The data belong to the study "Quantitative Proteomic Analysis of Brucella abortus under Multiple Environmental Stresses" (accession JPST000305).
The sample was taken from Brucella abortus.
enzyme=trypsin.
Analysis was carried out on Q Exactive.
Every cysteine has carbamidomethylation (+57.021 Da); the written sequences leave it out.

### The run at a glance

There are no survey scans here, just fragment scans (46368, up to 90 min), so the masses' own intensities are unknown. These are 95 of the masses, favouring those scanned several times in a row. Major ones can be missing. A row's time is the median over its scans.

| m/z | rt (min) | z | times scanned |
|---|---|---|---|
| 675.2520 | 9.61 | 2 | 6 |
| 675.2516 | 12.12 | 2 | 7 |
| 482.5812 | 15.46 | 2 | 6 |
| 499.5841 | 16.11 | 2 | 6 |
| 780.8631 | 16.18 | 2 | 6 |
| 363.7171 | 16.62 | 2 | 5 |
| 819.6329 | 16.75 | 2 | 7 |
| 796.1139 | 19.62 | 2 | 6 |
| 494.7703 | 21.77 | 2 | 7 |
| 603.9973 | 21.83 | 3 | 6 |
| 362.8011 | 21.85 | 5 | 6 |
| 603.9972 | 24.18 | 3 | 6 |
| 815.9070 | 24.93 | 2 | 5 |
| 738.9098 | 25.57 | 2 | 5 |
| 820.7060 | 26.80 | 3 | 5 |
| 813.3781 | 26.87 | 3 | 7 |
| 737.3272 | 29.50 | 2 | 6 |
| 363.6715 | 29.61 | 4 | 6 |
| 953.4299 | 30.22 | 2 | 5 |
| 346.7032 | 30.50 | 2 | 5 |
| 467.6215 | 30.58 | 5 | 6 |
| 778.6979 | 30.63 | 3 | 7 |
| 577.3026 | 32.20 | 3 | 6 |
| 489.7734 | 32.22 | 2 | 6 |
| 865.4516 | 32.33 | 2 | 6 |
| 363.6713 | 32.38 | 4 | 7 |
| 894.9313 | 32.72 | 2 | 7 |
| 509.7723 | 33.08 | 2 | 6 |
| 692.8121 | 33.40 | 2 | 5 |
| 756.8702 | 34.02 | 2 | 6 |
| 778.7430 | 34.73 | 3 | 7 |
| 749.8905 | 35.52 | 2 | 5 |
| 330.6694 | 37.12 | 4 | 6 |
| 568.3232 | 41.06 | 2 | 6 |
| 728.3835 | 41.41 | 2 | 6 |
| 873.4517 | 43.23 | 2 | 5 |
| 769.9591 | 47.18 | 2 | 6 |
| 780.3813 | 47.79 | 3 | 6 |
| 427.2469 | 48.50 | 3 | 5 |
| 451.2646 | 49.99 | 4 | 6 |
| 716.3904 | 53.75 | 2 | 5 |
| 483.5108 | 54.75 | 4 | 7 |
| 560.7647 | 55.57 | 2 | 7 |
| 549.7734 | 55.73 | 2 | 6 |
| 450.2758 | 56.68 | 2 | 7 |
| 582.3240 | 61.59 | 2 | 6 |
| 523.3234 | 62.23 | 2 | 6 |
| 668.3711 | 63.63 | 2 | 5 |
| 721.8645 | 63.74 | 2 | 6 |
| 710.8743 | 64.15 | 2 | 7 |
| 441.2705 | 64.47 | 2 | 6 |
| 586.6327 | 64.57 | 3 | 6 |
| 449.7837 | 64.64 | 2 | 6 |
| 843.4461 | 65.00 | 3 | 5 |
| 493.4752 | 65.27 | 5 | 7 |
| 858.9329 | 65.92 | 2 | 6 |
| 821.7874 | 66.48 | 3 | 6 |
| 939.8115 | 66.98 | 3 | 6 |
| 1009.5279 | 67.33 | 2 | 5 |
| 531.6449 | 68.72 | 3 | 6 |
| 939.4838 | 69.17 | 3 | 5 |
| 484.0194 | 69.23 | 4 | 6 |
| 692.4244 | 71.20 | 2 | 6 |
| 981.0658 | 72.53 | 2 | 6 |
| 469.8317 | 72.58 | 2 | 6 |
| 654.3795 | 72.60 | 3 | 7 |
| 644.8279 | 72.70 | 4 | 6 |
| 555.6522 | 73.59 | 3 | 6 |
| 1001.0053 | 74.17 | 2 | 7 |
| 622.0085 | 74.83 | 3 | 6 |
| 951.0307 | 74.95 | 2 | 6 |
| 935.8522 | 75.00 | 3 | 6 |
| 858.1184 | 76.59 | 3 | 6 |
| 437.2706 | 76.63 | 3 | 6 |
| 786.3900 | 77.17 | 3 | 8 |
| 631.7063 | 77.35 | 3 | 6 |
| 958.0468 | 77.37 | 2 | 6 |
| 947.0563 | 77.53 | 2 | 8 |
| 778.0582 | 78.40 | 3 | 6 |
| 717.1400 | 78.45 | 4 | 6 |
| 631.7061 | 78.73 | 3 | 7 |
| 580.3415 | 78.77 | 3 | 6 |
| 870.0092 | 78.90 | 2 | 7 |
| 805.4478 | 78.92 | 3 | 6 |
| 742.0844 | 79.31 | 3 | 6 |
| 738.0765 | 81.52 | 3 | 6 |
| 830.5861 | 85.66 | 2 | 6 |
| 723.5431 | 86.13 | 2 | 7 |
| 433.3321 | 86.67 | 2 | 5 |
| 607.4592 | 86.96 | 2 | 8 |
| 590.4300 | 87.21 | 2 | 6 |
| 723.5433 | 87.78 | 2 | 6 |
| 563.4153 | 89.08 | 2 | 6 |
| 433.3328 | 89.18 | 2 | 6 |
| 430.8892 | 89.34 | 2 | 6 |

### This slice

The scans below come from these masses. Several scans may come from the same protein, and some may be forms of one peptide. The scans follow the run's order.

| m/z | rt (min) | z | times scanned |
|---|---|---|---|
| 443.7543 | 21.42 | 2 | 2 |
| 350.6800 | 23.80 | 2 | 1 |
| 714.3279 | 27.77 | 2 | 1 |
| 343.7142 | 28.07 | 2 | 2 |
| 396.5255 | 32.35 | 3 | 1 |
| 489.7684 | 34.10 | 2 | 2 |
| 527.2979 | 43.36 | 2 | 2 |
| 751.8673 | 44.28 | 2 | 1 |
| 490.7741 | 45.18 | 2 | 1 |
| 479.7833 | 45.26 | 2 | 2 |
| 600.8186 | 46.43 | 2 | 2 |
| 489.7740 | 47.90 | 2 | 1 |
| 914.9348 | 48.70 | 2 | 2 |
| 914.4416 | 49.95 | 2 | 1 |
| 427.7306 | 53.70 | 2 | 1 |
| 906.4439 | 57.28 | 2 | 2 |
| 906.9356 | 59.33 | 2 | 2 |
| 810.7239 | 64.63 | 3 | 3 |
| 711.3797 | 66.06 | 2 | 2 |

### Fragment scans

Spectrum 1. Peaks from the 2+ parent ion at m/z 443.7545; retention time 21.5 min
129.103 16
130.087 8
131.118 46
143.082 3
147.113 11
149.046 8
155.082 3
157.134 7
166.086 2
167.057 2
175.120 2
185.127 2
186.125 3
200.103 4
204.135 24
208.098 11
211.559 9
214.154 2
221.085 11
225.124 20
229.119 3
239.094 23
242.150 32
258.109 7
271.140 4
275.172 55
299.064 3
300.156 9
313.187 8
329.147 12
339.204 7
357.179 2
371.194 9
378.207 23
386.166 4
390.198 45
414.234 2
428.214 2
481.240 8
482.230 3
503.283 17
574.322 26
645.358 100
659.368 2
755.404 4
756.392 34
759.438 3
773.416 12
Ranking:
1) IQAAIDAGK | 0.99
Source protein: Large ribosomal subunit protein uL15 (rplO, Q57CS7)
Marked peaks: 645.358 -> y7, 275.172 -> y3, 390.198 -> y4, 756.392 -> y8-NH3, 242.150 -> b2, 574.322 -> y6, 204.135 -> y2, 378.207 -> y8-H2O^2, 225.124 -> b2-NH3, 503.283 -> y5, 129.103 -> y1-H2O, 773.416 -> y8, 147.113 -> y1, 300.156 -> int(AID), 371.194 -> int(AAID), 313.187 -> b3, 130.087 -> y1-NH3, 157.134 -> int(AI-CO), 200.103 -> int(QA), 755.404 -> y8-H2O, 271.140 -> int(QAA), 229.119 -> int(ID), 186.125 -> y2-H2O, 143.082 -> int(AA), 357.179 -> int(IDAG), 214.154 -> a2, 185.127 -> int(AI)

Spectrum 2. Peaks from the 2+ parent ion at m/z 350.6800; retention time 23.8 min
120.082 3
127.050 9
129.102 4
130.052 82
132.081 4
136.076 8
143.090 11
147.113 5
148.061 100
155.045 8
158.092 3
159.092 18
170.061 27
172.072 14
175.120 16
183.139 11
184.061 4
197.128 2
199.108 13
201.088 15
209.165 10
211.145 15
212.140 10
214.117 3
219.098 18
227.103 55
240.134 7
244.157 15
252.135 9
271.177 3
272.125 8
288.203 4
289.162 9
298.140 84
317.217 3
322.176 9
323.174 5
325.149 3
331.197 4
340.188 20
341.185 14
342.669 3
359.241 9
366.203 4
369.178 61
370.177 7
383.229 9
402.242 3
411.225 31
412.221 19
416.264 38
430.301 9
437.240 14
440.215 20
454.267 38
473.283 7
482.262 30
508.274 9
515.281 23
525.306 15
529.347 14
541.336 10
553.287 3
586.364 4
Ranking:
1) LPEAAAE | 0.95
Source protein: Large ribosomal subunit protein uL15 (rplO, Q57CS7)
Marked peaks: 148.061 -> y1, 298.140 -> int(PEA), 130.052 -> y1-H2O, 369.178 -> int(PEAA), 454.267 -> a5, 411.225 -> b4, 482.262 -> b5, 440.215 -> int(PEAAA), 340.188 -> b3, 219.098 -> y2, 211.145 -> b2, 201.088 -> y2-H2O, 383.229 -> a4, 322.176 -> b3-H2O, 272.125 -> y3-H2O, 214.117 -> int(AAA)

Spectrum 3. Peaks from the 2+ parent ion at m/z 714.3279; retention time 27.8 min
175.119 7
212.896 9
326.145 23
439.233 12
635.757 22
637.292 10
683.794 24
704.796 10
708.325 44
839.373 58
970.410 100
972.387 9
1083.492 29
Ranking:
1) AGGGTIMMASNSSSR as its M+1 isotope | 0.90
Source protein: Murein endopeptidase K (BruAb2_0083, Q57A00)
Marked peaks: 970.410 -> y9, 839.373 -> y8, 708.325 -> y7, 1083.492 -> y10, 326.145 -> b5-H2O, 439.233 -> b6-H2O, 637.292 -> y6, 175.119 -> y1

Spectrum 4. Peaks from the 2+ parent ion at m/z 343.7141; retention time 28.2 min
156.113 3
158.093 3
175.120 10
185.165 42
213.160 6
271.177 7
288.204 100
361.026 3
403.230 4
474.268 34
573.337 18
Ranking:
1) LVAGAGAK | 0.90
Source protein: 4-hydroxybenzoate octaprenyltransferase (ubiA, Q57EV0)
Marked peaks: 185.165 -> a2, 474.268 -> y6, 573.337 -> y7, 213.160 -> b2, 403.230 -> y5

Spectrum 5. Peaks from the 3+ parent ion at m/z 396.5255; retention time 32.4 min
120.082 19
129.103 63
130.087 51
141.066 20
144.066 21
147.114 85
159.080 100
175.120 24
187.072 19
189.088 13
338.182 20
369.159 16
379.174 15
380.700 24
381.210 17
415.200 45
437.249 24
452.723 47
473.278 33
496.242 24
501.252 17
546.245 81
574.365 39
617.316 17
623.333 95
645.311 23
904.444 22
Ranking:
1) DAPSGHWVYR | 0.99
Source protein: 4-hydroxybenzoate octaprenyltransferase (ubiA, Q57EV0)
Marked peaks: 159.080 -> a2, 623.333 -> y4, 452.723 -> y7^2, 175.120 -> y1, 437.249 -> y3, 380.700 -> y5^2, 904.444 -> y7, 338.182 -> y2, 187.072 -> b2, 501.252 -> y8^2, 379.174 -> int(PSGH)

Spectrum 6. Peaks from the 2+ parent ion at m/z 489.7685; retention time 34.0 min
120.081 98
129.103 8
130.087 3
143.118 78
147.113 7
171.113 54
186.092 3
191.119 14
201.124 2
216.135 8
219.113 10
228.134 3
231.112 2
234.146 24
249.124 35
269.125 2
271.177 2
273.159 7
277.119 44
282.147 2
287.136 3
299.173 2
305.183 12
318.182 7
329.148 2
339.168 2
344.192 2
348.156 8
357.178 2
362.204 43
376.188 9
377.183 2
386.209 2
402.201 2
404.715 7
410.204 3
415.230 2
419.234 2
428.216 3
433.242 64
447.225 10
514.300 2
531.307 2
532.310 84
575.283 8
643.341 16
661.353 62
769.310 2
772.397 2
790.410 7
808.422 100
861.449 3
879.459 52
Ranking:
1) VAFEVAGASK | 0.99
Source protein: Large ribosomal subunit protein uL15 (rplO, Q57CS7)
Marked peaks: 808.422 -> y8, 120.081 -> imm F, 532.310 -> y6, 143.118 -> a2, 433.242 -> y5, 661.353 -> y7, 171.113 -> b2, 879.459 -> y9, 277.119 -> int(FE), 362.204 -> y4, 249.124 -> int(FE-CO), 234.146 -> y2, 643.341 -> y7-H2O, 191.119 -> int(AF-CO), 305.183 -> y3, 219.113 -> int(AF), 447.225 -> b4, 376.188 -> int(FEV), 348.156 -> int(AFE), 216.135 -> y2-H2O, 129.103 -> y1-H2O, 404.715 -> y8^2, 790.410 -> y8-H2O, 318.182 -> b3, 147.113 -> y1, 861.449 -> y9-H2O, 228.134 -> int(VAG), 287.136 -> int(AGAS), 130.087 -> y1-NH3, 415.230 -> y5-H2O, 357.178 -> int(EVAG), 299.173 -> int(VAGA), 344.192 -> y4-H2O, 514.300 -> y6-H2O

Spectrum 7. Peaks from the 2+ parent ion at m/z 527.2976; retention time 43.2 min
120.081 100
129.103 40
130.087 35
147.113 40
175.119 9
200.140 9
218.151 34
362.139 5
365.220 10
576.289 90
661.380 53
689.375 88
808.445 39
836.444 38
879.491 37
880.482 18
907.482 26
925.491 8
Ranking:
1) RGFTNIFAK | 0.99
Source protein: Large ribosomal subunit protein uL15 (rplO, Q57CS7)
Marked peaks: 120.081 -> imm F, 576.289 -> b5, 689.375 -> b6, 661.380 -> a6, 129.103 -> y1-H2O, 147.113 -> y1, 808.445 -> a7, 836.444 -> b7, 879.491 -> a8, 130.087 -> y1-NH3, 218.151 -> y2, 907.482 -> b8, 365.220 -> y3, 200.140 -> y2-H2O

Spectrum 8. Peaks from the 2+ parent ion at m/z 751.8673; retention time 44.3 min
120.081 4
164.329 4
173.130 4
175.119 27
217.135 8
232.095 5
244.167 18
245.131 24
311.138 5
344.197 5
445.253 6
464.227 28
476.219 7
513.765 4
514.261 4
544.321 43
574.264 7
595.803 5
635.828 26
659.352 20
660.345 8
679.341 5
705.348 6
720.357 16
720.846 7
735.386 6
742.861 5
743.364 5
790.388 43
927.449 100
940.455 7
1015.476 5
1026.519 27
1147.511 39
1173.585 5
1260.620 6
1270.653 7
Ranking:
1) SGSPFVHMDVGNVR as its M+1 isotope | 0.99
Source protein: Murein endopeptidase K (BruAb2_0083, Q57A00)
Marked peaks: 927.449 -> y8, 790.388 -> y7, 544.321 -> y5, 464.227 -> y8^2, 1026.519 -> y9, 175.119 -> y1, 635.828 -> y11^2, 245.131 -> int(PF), 659.352 -> y6, 217.135 -> int(PF-CO), 476.219 -> b5, 1270.653 -> y11, 445.253 -> y4, 1173.585 -> y10, 311.138 -> b4-H2O, 344.197 -> int(PFV), 743.364 -> precursor-NH3^2 M+1, 679.341 -> y12^2, 742.861 -> precursor-NH3^2, 232.095 -> b3, 514.261 -> y9^2 M+1, 513.765 -> y9^2, 120.081 -> imm F

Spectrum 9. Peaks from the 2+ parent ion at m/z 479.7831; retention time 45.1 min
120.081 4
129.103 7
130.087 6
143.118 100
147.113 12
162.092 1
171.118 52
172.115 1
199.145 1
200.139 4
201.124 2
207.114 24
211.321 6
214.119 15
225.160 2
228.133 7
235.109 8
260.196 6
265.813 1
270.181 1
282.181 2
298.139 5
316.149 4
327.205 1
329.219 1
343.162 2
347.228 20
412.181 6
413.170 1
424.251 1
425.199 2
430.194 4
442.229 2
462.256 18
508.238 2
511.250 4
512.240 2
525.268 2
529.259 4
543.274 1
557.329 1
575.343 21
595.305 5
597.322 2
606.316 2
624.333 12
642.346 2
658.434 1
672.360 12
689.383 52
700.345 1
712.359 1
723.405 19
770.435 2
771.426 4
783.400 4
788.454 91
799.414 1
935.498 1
Ranking:
1) AVVNLDSLK | 0.99
Source protein: Large ribosomal subunit protein uL15 (rplO, Q57CS7)
Marked peaks: 143.118 -> a2, 788.454 -> y7, 689.383 -> y6, 575.343 -> y5, 347.228 -> y3, 462.256 -> y4, 214.119 -> int(VN), 147.113 -> y1, 672.360 -> y6-NH3, 129.103 -> y1-H2O, 228.133 -> int(NL), 260.196 -> y2, 130.087 -> y1-NH3, 298.139 -> int(LDS-H2O), 595.305 -> b6-NH3, 430.194 -> int(NLDS), 771.426 -> y7-NH3, 316.149 -> int(LDS), 200.139 -> int(NL-CO), 770.435 -> y7-H2O, 442.229 -> int(VNLD), 343.162 -> int(NLD), 201.124 -> int(SL), 199.145 -> int(VV), 270.181 -> b3, 557.329 -> y5-H2O, 327.205 -> int(VNL), 329.219 -> y3-H2O

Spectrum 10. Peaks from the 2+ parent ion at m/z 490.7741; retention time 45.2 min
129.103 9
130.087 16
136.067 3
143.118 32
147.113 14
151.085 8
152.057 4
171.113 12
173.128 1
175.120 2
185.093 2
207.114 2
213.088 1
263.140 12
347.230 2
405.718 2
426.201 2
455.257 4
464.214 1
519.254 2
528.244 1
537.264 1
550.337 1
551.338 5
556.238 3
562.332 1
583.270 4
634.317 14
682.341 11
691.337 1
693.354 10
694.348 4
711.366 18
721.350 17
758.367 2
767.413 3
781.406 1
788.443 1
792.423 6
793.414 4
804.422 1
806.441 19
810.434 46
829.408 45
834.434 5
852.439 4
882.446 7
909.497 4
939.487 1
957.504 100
Against scan 9, this peptide measures about 21.98 Da heavier. Recurring here: scan 9's y1 and y3. Moved by the same mass: that scan's y6 to 711.366, y7 to 810.434.
Ranking:
1) AVVNLDSLK and a sodium ion in place of a proton (+21.982 Da), position not fixed by the fragments | 0.90
Source protein: Large ribosomal subunit protein uL15 (rplO, Q57CS7)
Marked peaks: 810.434 -> y7, 143.118 -> a2, 806.441 -> a8, 711.366 -> y6, 721.350 -> b7, 130.087 -> y1-NH3, 634.317 -> b6, 147.113 -> y1, 171.113 -> b2, 693.354 -> y6-H2O, 129.103 -> y1-H2O, 792.423 -> y7-H2O, 834.434 -> b8, 909.497 -> y8, 455.257 -> y8^2, 793.414 -> y7-NH3, 347.230 -> y3, 405.718 -> y7^2, 464.214 -> int(VNLD[Cation:Na])

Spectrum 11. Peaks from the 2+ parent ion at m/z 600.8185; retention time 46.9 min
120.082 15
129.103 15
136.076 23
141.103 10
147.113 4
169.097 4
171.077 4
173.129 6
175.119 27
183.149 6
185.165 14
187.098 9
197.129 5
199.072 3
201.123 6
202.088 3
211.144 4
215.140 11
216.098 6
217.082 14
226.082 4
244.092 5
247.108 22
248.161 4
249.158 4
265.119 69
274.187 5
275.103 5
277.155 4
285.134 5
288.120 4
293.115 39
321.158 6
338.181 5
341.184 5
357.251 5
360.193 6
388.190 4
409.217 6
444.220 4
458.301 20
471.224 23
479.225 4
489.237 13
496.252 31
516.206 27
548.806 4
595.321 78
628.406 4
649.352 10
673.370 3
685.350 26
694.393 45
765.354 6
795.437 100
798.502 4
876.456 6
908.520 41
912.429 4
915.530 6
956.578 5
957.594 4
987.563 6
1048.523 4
Ranking:
1) EYITVVSAYR | 0.99
Source protein: Murein endopeptidase K (BruAb2_0083, Q57A00)
Marked peaks: 795.437 -> y7, 595.321 -> y5, 265.119 -> a2, 694.393 -> y6, 908.520 -> y8, 293.115 -> b2, 496.252 -> y4, 175.119 -> y1, 136.076 -> imm Y, 489.237 -> b4-H2O, 215.140 -> int(IT), 173.129 -> int(TV-CO), 409.217 -> y3, 201.123 -> int(TV), 321.158 -> y2-NH3, 197.129 -> int(IT-H2O), 275.103 -> b2-H2O, 338.181 -> y2, 249.158 -> int(YI-CO), 388.190 -> b3-H2O, 277.155 -> int(YI), 479.225 -> y4-NH3

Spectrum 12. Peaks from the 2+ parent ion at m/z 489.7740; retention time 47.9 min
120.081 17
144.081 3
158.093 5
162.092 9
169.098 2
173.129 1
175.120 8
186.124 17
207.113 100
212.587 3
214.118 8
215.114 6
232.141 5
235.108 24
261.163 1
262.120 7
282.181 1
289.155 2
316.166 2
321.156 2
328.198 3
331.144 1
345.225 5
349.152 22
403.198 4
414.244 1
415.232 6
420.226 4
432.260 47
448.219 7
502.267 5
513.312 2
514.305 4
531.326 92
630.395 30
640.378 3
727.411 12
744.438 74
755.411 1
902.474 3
Ranking:
1) SFNVVSLGR | 0.99
Source protein: Large ribosomal subunit protein uL15 (rplO, Q57CS7)
Marked peaks: 207.113 -> a2, 531.326 -> y5, 744.438 -> y7, 432.260 -> y4, 630.395 -> y6, 235.108 -> b2, 349.152 -> b3, 186.124 -> int(NV-CO), 120.081 -> imm F, 727.411 -> y7-NH3, 175.120 -> y1, 214.118 -> int(NV), 448.219 -> b4, 262.120 -> int(FN), 415.232 -> y4-NH3, 215.114 -> y2-NH3, 345.225 -> y3, 232.141 -> y2, 158.093 -> y1-NH3, 420.226 -> a4, 514.305 -> y5-NH3, 328.198 -> y3-NH3, 321.156 -> a3, 513.312 -> y5-H2O, 331.144 -> b3-H2O, 414.244 -> y4-H2O

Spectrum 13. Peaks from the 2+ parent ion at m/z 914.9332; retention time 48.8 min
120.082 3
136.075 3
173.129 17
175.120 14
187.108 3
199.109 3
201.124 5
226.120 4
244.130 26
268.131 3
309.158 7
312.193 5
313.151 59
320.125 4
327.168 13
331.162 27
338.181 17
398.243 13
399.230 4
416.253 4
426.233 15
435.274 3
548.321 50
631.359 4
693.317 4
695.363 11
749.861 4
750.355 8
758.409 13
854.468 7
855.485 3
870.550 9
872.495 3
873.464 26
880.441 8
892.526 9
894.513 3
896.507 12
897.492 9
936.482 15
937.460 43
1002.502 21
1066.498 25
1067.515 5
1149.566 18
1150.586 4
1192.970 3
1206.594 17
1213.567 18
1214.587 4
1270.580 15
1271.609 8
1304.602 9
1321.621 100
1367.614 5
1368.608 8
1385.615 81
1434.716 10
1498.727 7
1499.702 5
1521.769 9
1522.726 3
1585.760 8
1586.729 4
Ranking:
1) SGVSIN[Deamidated]GFEGGQM[Oxidation]PIYR | 0.99
Source protein: Large ribosomal subunit protein uL15 (rplO, Q57CS7)
Marked peaks: 1321.621 -> y12-CH4SO, 1385.615 -> y12, 313.151 -> b4-H2O, 548.321 -> y4, 937.460 -> y8, 331.162 -> b4, 244.130 -> b3, 873.464 -> y8-CH4SO, 1066.498 -> y9, 1002.502 -> y9-CH4SO, 1213.567 -> y10, 1149.566 -> y10-CH4SO, 173.129 -> int(SI-CO), 1206.594 -> y11-CH4SO, 338.181 -> y2, 1270.580 -> y11, 426.233 -> b5-H2O, 175.120 -> y1, 695.363 -> y5, 1434.716 -> y13-CH4SO, 880.441 -> y7, 1368.608 -> y12-NH3, 1585.760 -> y14, 1498.727 -> y13, 1367.614 -> y12-H2O, 201.124 -> int(SI), 749.861 -> y13^2, 320.125 -> int(N[Deamidated]GF), 693.317 -> y12^2, 226.120 -> b3-H2O, 631.359 -> y5-CH4SO, 120.082 -> imm F, 187.108 -> int(VS), 136.075 -> imm Y

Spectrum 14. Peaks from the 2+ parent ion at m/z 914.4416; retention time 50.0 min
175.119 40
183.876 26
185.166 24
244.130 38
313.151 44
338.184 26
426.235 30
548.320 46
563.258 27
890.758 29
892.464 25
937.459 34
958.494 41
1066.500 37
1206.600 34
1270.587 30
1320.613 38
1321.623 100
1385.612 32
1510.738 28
Compared with scan 13, this peptide measures about 0.98 Da lighter. The peaks in common include that scan's b3, y1, y2, y4, y8, y9 and y11.
Ranking:
1) SGVSINGFEGGQM[Oxidation]PIYR | 0.90
Source protein: Large ribosomal subunit protein uL15 (rplO, Q57CS7)
Marked peaks: 548.320 -> y4, 313.151 -> b4-H2O, 175.119 -> y1, 244.130 -> b3, 1066.500 -> y9, 937.459 -> y8, 1206.600 -> y11-CH4SO, 1270.587 -> y11, 426.235 -> b5-H2O, 338.184 -> y2

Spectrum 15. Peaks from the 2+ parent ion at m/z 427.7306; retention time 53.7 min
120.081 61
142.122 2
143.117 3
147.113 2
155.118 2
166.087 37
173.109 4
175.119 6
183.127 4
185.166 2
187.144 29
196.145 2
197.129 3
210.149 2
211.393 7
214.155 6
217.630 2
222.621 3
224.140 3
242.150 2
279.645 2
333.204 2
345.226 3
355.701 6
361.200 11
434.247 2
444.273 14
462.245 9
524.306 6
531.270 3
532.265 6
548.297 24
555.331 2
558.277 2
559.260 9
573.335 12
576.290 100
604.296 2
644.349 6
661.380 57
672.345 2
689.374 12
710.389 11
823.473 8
Relative to scan 7, the neutral mass is about 199.13 Da lighter. Recurring here: scan 7's b5 and b6. Shifted by that mass: that scan's y3 to 166.087 (y1 here).
Ranking:
1) RGFTNIF | 0.90
Source protein: Large ribosomal subunit protein uL15 (rplO, Q57CS7)
Marked peaks: 576.290 -> b5, 120.081 -> imm F, 661.380 -> a6, 166.087 -> y1, 548.297 -> a5, 689.374 -> b6, 361.200 -> b3, 559.260 -> b5-NH3, 462.245 -> b4, 222.621 -> b4-H2O^2, 333.204 -> a3, 672.345 -> b6-NH3, 558.277 -> b5-H2O, 279.645 -> b5-H2O^2

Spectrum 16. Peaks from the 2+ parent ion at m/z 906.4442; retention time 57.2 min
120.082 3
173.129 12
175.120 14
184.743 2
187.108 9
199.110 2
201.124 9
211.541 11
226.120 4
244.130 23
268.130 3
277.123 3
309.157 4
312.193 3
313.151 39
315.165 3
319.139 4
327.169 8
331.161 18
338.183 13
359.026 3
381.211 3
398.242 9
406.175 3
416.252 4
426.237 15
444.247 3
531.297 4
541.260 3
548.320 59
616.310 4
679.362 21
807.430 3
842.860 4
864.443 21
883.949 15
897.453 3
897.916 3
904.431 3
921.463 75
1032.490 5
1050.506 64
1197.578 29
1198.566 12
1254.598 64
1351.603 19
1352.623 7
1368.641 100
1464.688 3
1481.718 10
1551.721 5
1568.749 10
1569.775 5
Against scan 14, the neutral mass is about 15.99 Da lighter. Shared peaks include scan 14's b3, y1, y2 and y4. Shifted by that mass: scan 14's y8 to 921.463, y9 to 1050.506, y11 to 1254.598.
Ranking:
1) SGVSINGFEGGQMPIYR | 0.99
Source protein: Large ribosomal subunit protein uL15 (rplO, Q57CS7)
Marked peaks: 1368.641 -> y12, 921.463 -> y8, 1050.506 -> y9, 1254.598 -> y11, 548.320 -> y4, 313.151 -> b4-H2O, 1197.578 -> y10, 244.130 -> b3, 679.362 -> y5, 864.443 -> y7, 1351.603 -> y12-NH3, 331.161 -> b4, 426.237 -> b5-H2O, 175.120 -> y1, 338.183 -> y2, 173.129 -> int(SI-CO), 1481.718 -> y13, 1568.749 -> y14, 187.108 -> int(VS), 201.124 -> int(SI), 1551.721 -> y14-NH3, 1032.490 -> y9-H2O, 416.252 -> a5, 226.120 -> b3-H2O, 531.297 -> y4-NH3, 319.139 -> int(NGF), 120.082 -> imm F, 1464.688 -> y13-NH3, 541.260 -> b6-NH3, 315.165 -> int(SIN), 904.431 -> y8-NH3, 444.247 -> b5

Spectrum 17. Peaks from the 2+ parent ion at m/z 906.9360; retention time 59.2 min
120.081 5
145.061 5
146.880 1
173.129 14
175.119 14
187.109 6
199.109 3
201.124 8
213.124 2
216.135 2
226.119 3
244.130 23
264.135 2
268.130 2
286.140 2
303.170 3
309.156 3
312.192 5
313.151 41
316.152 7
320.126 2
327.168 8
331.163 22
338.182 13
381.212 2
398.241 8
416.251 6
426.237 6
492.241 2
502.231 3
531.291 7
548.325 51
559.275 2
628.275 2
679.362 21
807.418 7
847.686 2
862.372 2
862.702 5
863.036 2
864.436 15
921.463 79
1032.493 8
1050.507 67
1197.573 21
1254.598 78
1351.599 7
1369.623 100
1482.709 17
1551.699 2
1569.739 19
Against scan 16, this peptide measures about 0.98 Da heavier. Recurring here: scan 16's y2, y4, y5, y7, y8, y9, y10 and y11. Moved by the same mass: that scan's y12 to 1369.623, y13 to 1482.709, y14 to 1569.739.
Ranking:
1) SGVSIN[Deamidated]GFEGGQMPIYR | 0.99
Source protein: Large ribosomal subunit protein uL15 (rplO, Q57CS7)
Marked peaks: 1369.623 -> y12, 921.463 -> y8, 1254.598 -> y11, 1050.507 -> y9, 548.325 -> y4, 313.151 -> b4-H2O, 244.130 -> b3, 331.163 -> b4, 679.362 -> y5, 1197.573 -> y10, 1569.739 -> y14, 1482.709 -> y13, 864.436 -> y7, 173.129 -> int(SI-CO), 175.119 -> y1, 338.182 -> y2, 201.124 -> int(SI), 1032.493 -> y9-H2O, 531.291 -> y4-NH3, 316.152 -> int(SIN[Deamidated]), 807.418 -> y6, 187.109 -> int(VS), 426.237 -> b5-H2O, 145.061 -> b2, 120.081 -> imm F, 303.170 -> a4, 226.119 -> b3-H2O, 320.126 -> int(N[Deamidated]GF), 286.140 -> int(IN[Deamidated]G), 559.275 -> b6, 216.135 -> a3

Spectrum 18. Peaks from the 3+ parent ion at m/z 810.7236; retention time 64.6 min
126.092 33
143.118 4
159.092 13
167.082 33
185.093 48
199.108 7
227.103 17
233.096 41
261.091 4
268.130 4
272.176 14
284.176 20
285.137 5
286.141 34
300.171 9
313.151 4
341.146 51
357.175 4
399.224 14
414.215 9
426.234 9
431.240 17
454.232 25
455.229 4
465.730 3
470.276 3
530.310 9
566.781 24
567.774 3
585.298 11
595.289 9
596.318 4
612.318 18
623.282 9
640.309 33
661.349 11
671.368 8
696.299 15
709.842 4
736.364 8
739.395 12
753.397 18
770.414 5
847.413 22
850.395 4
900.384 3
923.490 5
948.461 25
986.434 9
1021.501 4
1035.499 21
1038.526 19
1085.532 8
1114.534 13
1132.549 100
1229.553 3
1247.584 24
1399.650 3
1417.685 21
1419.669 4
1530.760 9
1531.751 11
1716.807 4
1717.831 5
Ranking: none found

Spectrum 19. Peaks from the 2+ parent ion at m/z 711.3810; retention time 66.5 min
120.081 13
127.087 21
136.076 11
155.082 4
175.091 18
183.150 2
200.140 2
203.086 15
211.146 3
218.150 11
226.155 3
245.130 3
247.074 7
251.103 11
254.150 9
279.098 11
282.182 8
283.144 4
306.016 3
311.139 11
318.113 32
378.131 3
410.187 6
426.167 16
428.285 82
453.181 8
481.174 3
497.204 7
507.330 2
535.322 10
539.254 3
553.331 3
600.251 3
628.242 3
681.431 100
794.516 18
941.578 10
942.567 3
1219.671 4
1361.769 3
Ranking:
1) AMDYFIPGVPLAK | 0.99
Source protein: Murein endopeptidase K (BruAb2_0083, Q57A00)
Marked peaks: 681.431 -> y7, 428.285 -> y4, 318.113 -> b3, 127.087 -> int(PG-CO), 794.516 -> y8, 175.091 -> a2, 426.167 -> int(DYF), 203.086 -> b2, 120.081 -> imm F, 136.076 -> imm Y, 311.139 -> int(YF), 251.103 -> int(DY-CO), 279.098 -> int(DY), 218.150 -> y2, 941.578 -> y9, 535.322 -> int(PGVPLA), 254.150 -> int(PGV), 282.182 -> int(PLA), 453.181 -> a4, 247.074 -> int(MD), 283.144 -> int(YF-CO), 155.082 -> int(PG), 1219.671 -> y11, 628.242 -> b5, 211.146 -> int(IP), 481.174 -> b4, 600.251 -> a5, 183.150 -> int(IP-CO), 200.140 -> y2-H2O

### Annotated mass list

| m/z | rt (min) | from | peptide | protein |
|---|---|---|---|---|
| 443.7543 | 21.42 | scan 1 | IQAAIDAGK | rplO |
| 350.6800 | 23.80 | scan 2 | LPEAAAE | rplO |
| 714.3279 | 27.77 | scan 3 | AGGGTIMMASNSSSR as its M+1 isotope | Murein endopeptidase K (Q57A00) |
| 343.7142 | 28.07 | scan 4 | LVAGAGAK | ubiA |
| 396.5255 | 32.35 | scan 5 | DAPSGHWVYR | ubiA |
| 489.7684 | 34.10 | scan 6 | VAFEVAGASK | rplO |
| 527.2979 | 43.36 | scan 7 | RGFTNIFAK | rplO |
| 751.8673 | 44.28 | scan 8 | SGSPFVHMDVGNVR as its M+1 isotope | Murein endopeptidase K (Q57A00) |
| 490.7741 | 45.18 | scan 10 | AVVNLDSLK plus a sodium ion in place of a proton (+21.982 Da), site not determined | rplO |
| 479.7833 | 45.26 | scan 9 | AVVNLDSLK | rplO |
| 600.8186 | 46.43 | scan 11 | EYITVVSAYR | Murein endopeptidase K (Q57A00) |
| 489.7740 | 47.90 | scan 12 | SFNVVSLGR | rplO |
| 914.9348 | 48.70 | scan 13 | SGVSIN[Deamidated]GFEGGQM[Oxidation]PIYR | rplO |
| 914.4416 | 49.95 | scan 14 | SGVSINGFEGGQM[Oxidation]PIYR | rplO |
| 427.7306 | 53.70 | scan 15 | RGFTNIF | rplO |
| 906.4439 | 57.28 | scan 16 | SGVSINGFEGGQMPIYR | rplO |
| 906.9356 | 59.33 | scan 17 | SGVSIN[Deamidated]GFEGGQMPIYR | rplO |
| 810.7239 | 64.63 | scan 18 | no label | - |
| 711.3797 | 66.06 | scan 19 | AMDYFIPGVPLAK | Murein endopeptidase K (Q57A00) |

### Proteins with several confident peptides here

- Scans 1, 2, 6, 7, 9, 10, 12, 13, 14, 15, 16 and 17: 8 peptides of Large ribosomal subunit protein uL15 (rplO, Q57CS7). These scans cover residues 42-58, 63-89, 94-102, 126-135 and 150-156 of its 156 residues.
- Scans 3, 8, 11 and 19: 4 peptides of Murein endopeptidase K (BruAb2_0083, Q57A00). These scans cover residues 95-104, 130-142, 161-174 and 218-232 of its 637 residues.
- Scans 4 and 5: 2 peptides of 4-hydroxybenzoate octaprenyltransferase (ubiA, Q57EV0). These scans cover residues 21-30 and 64-71 of its 333 residues.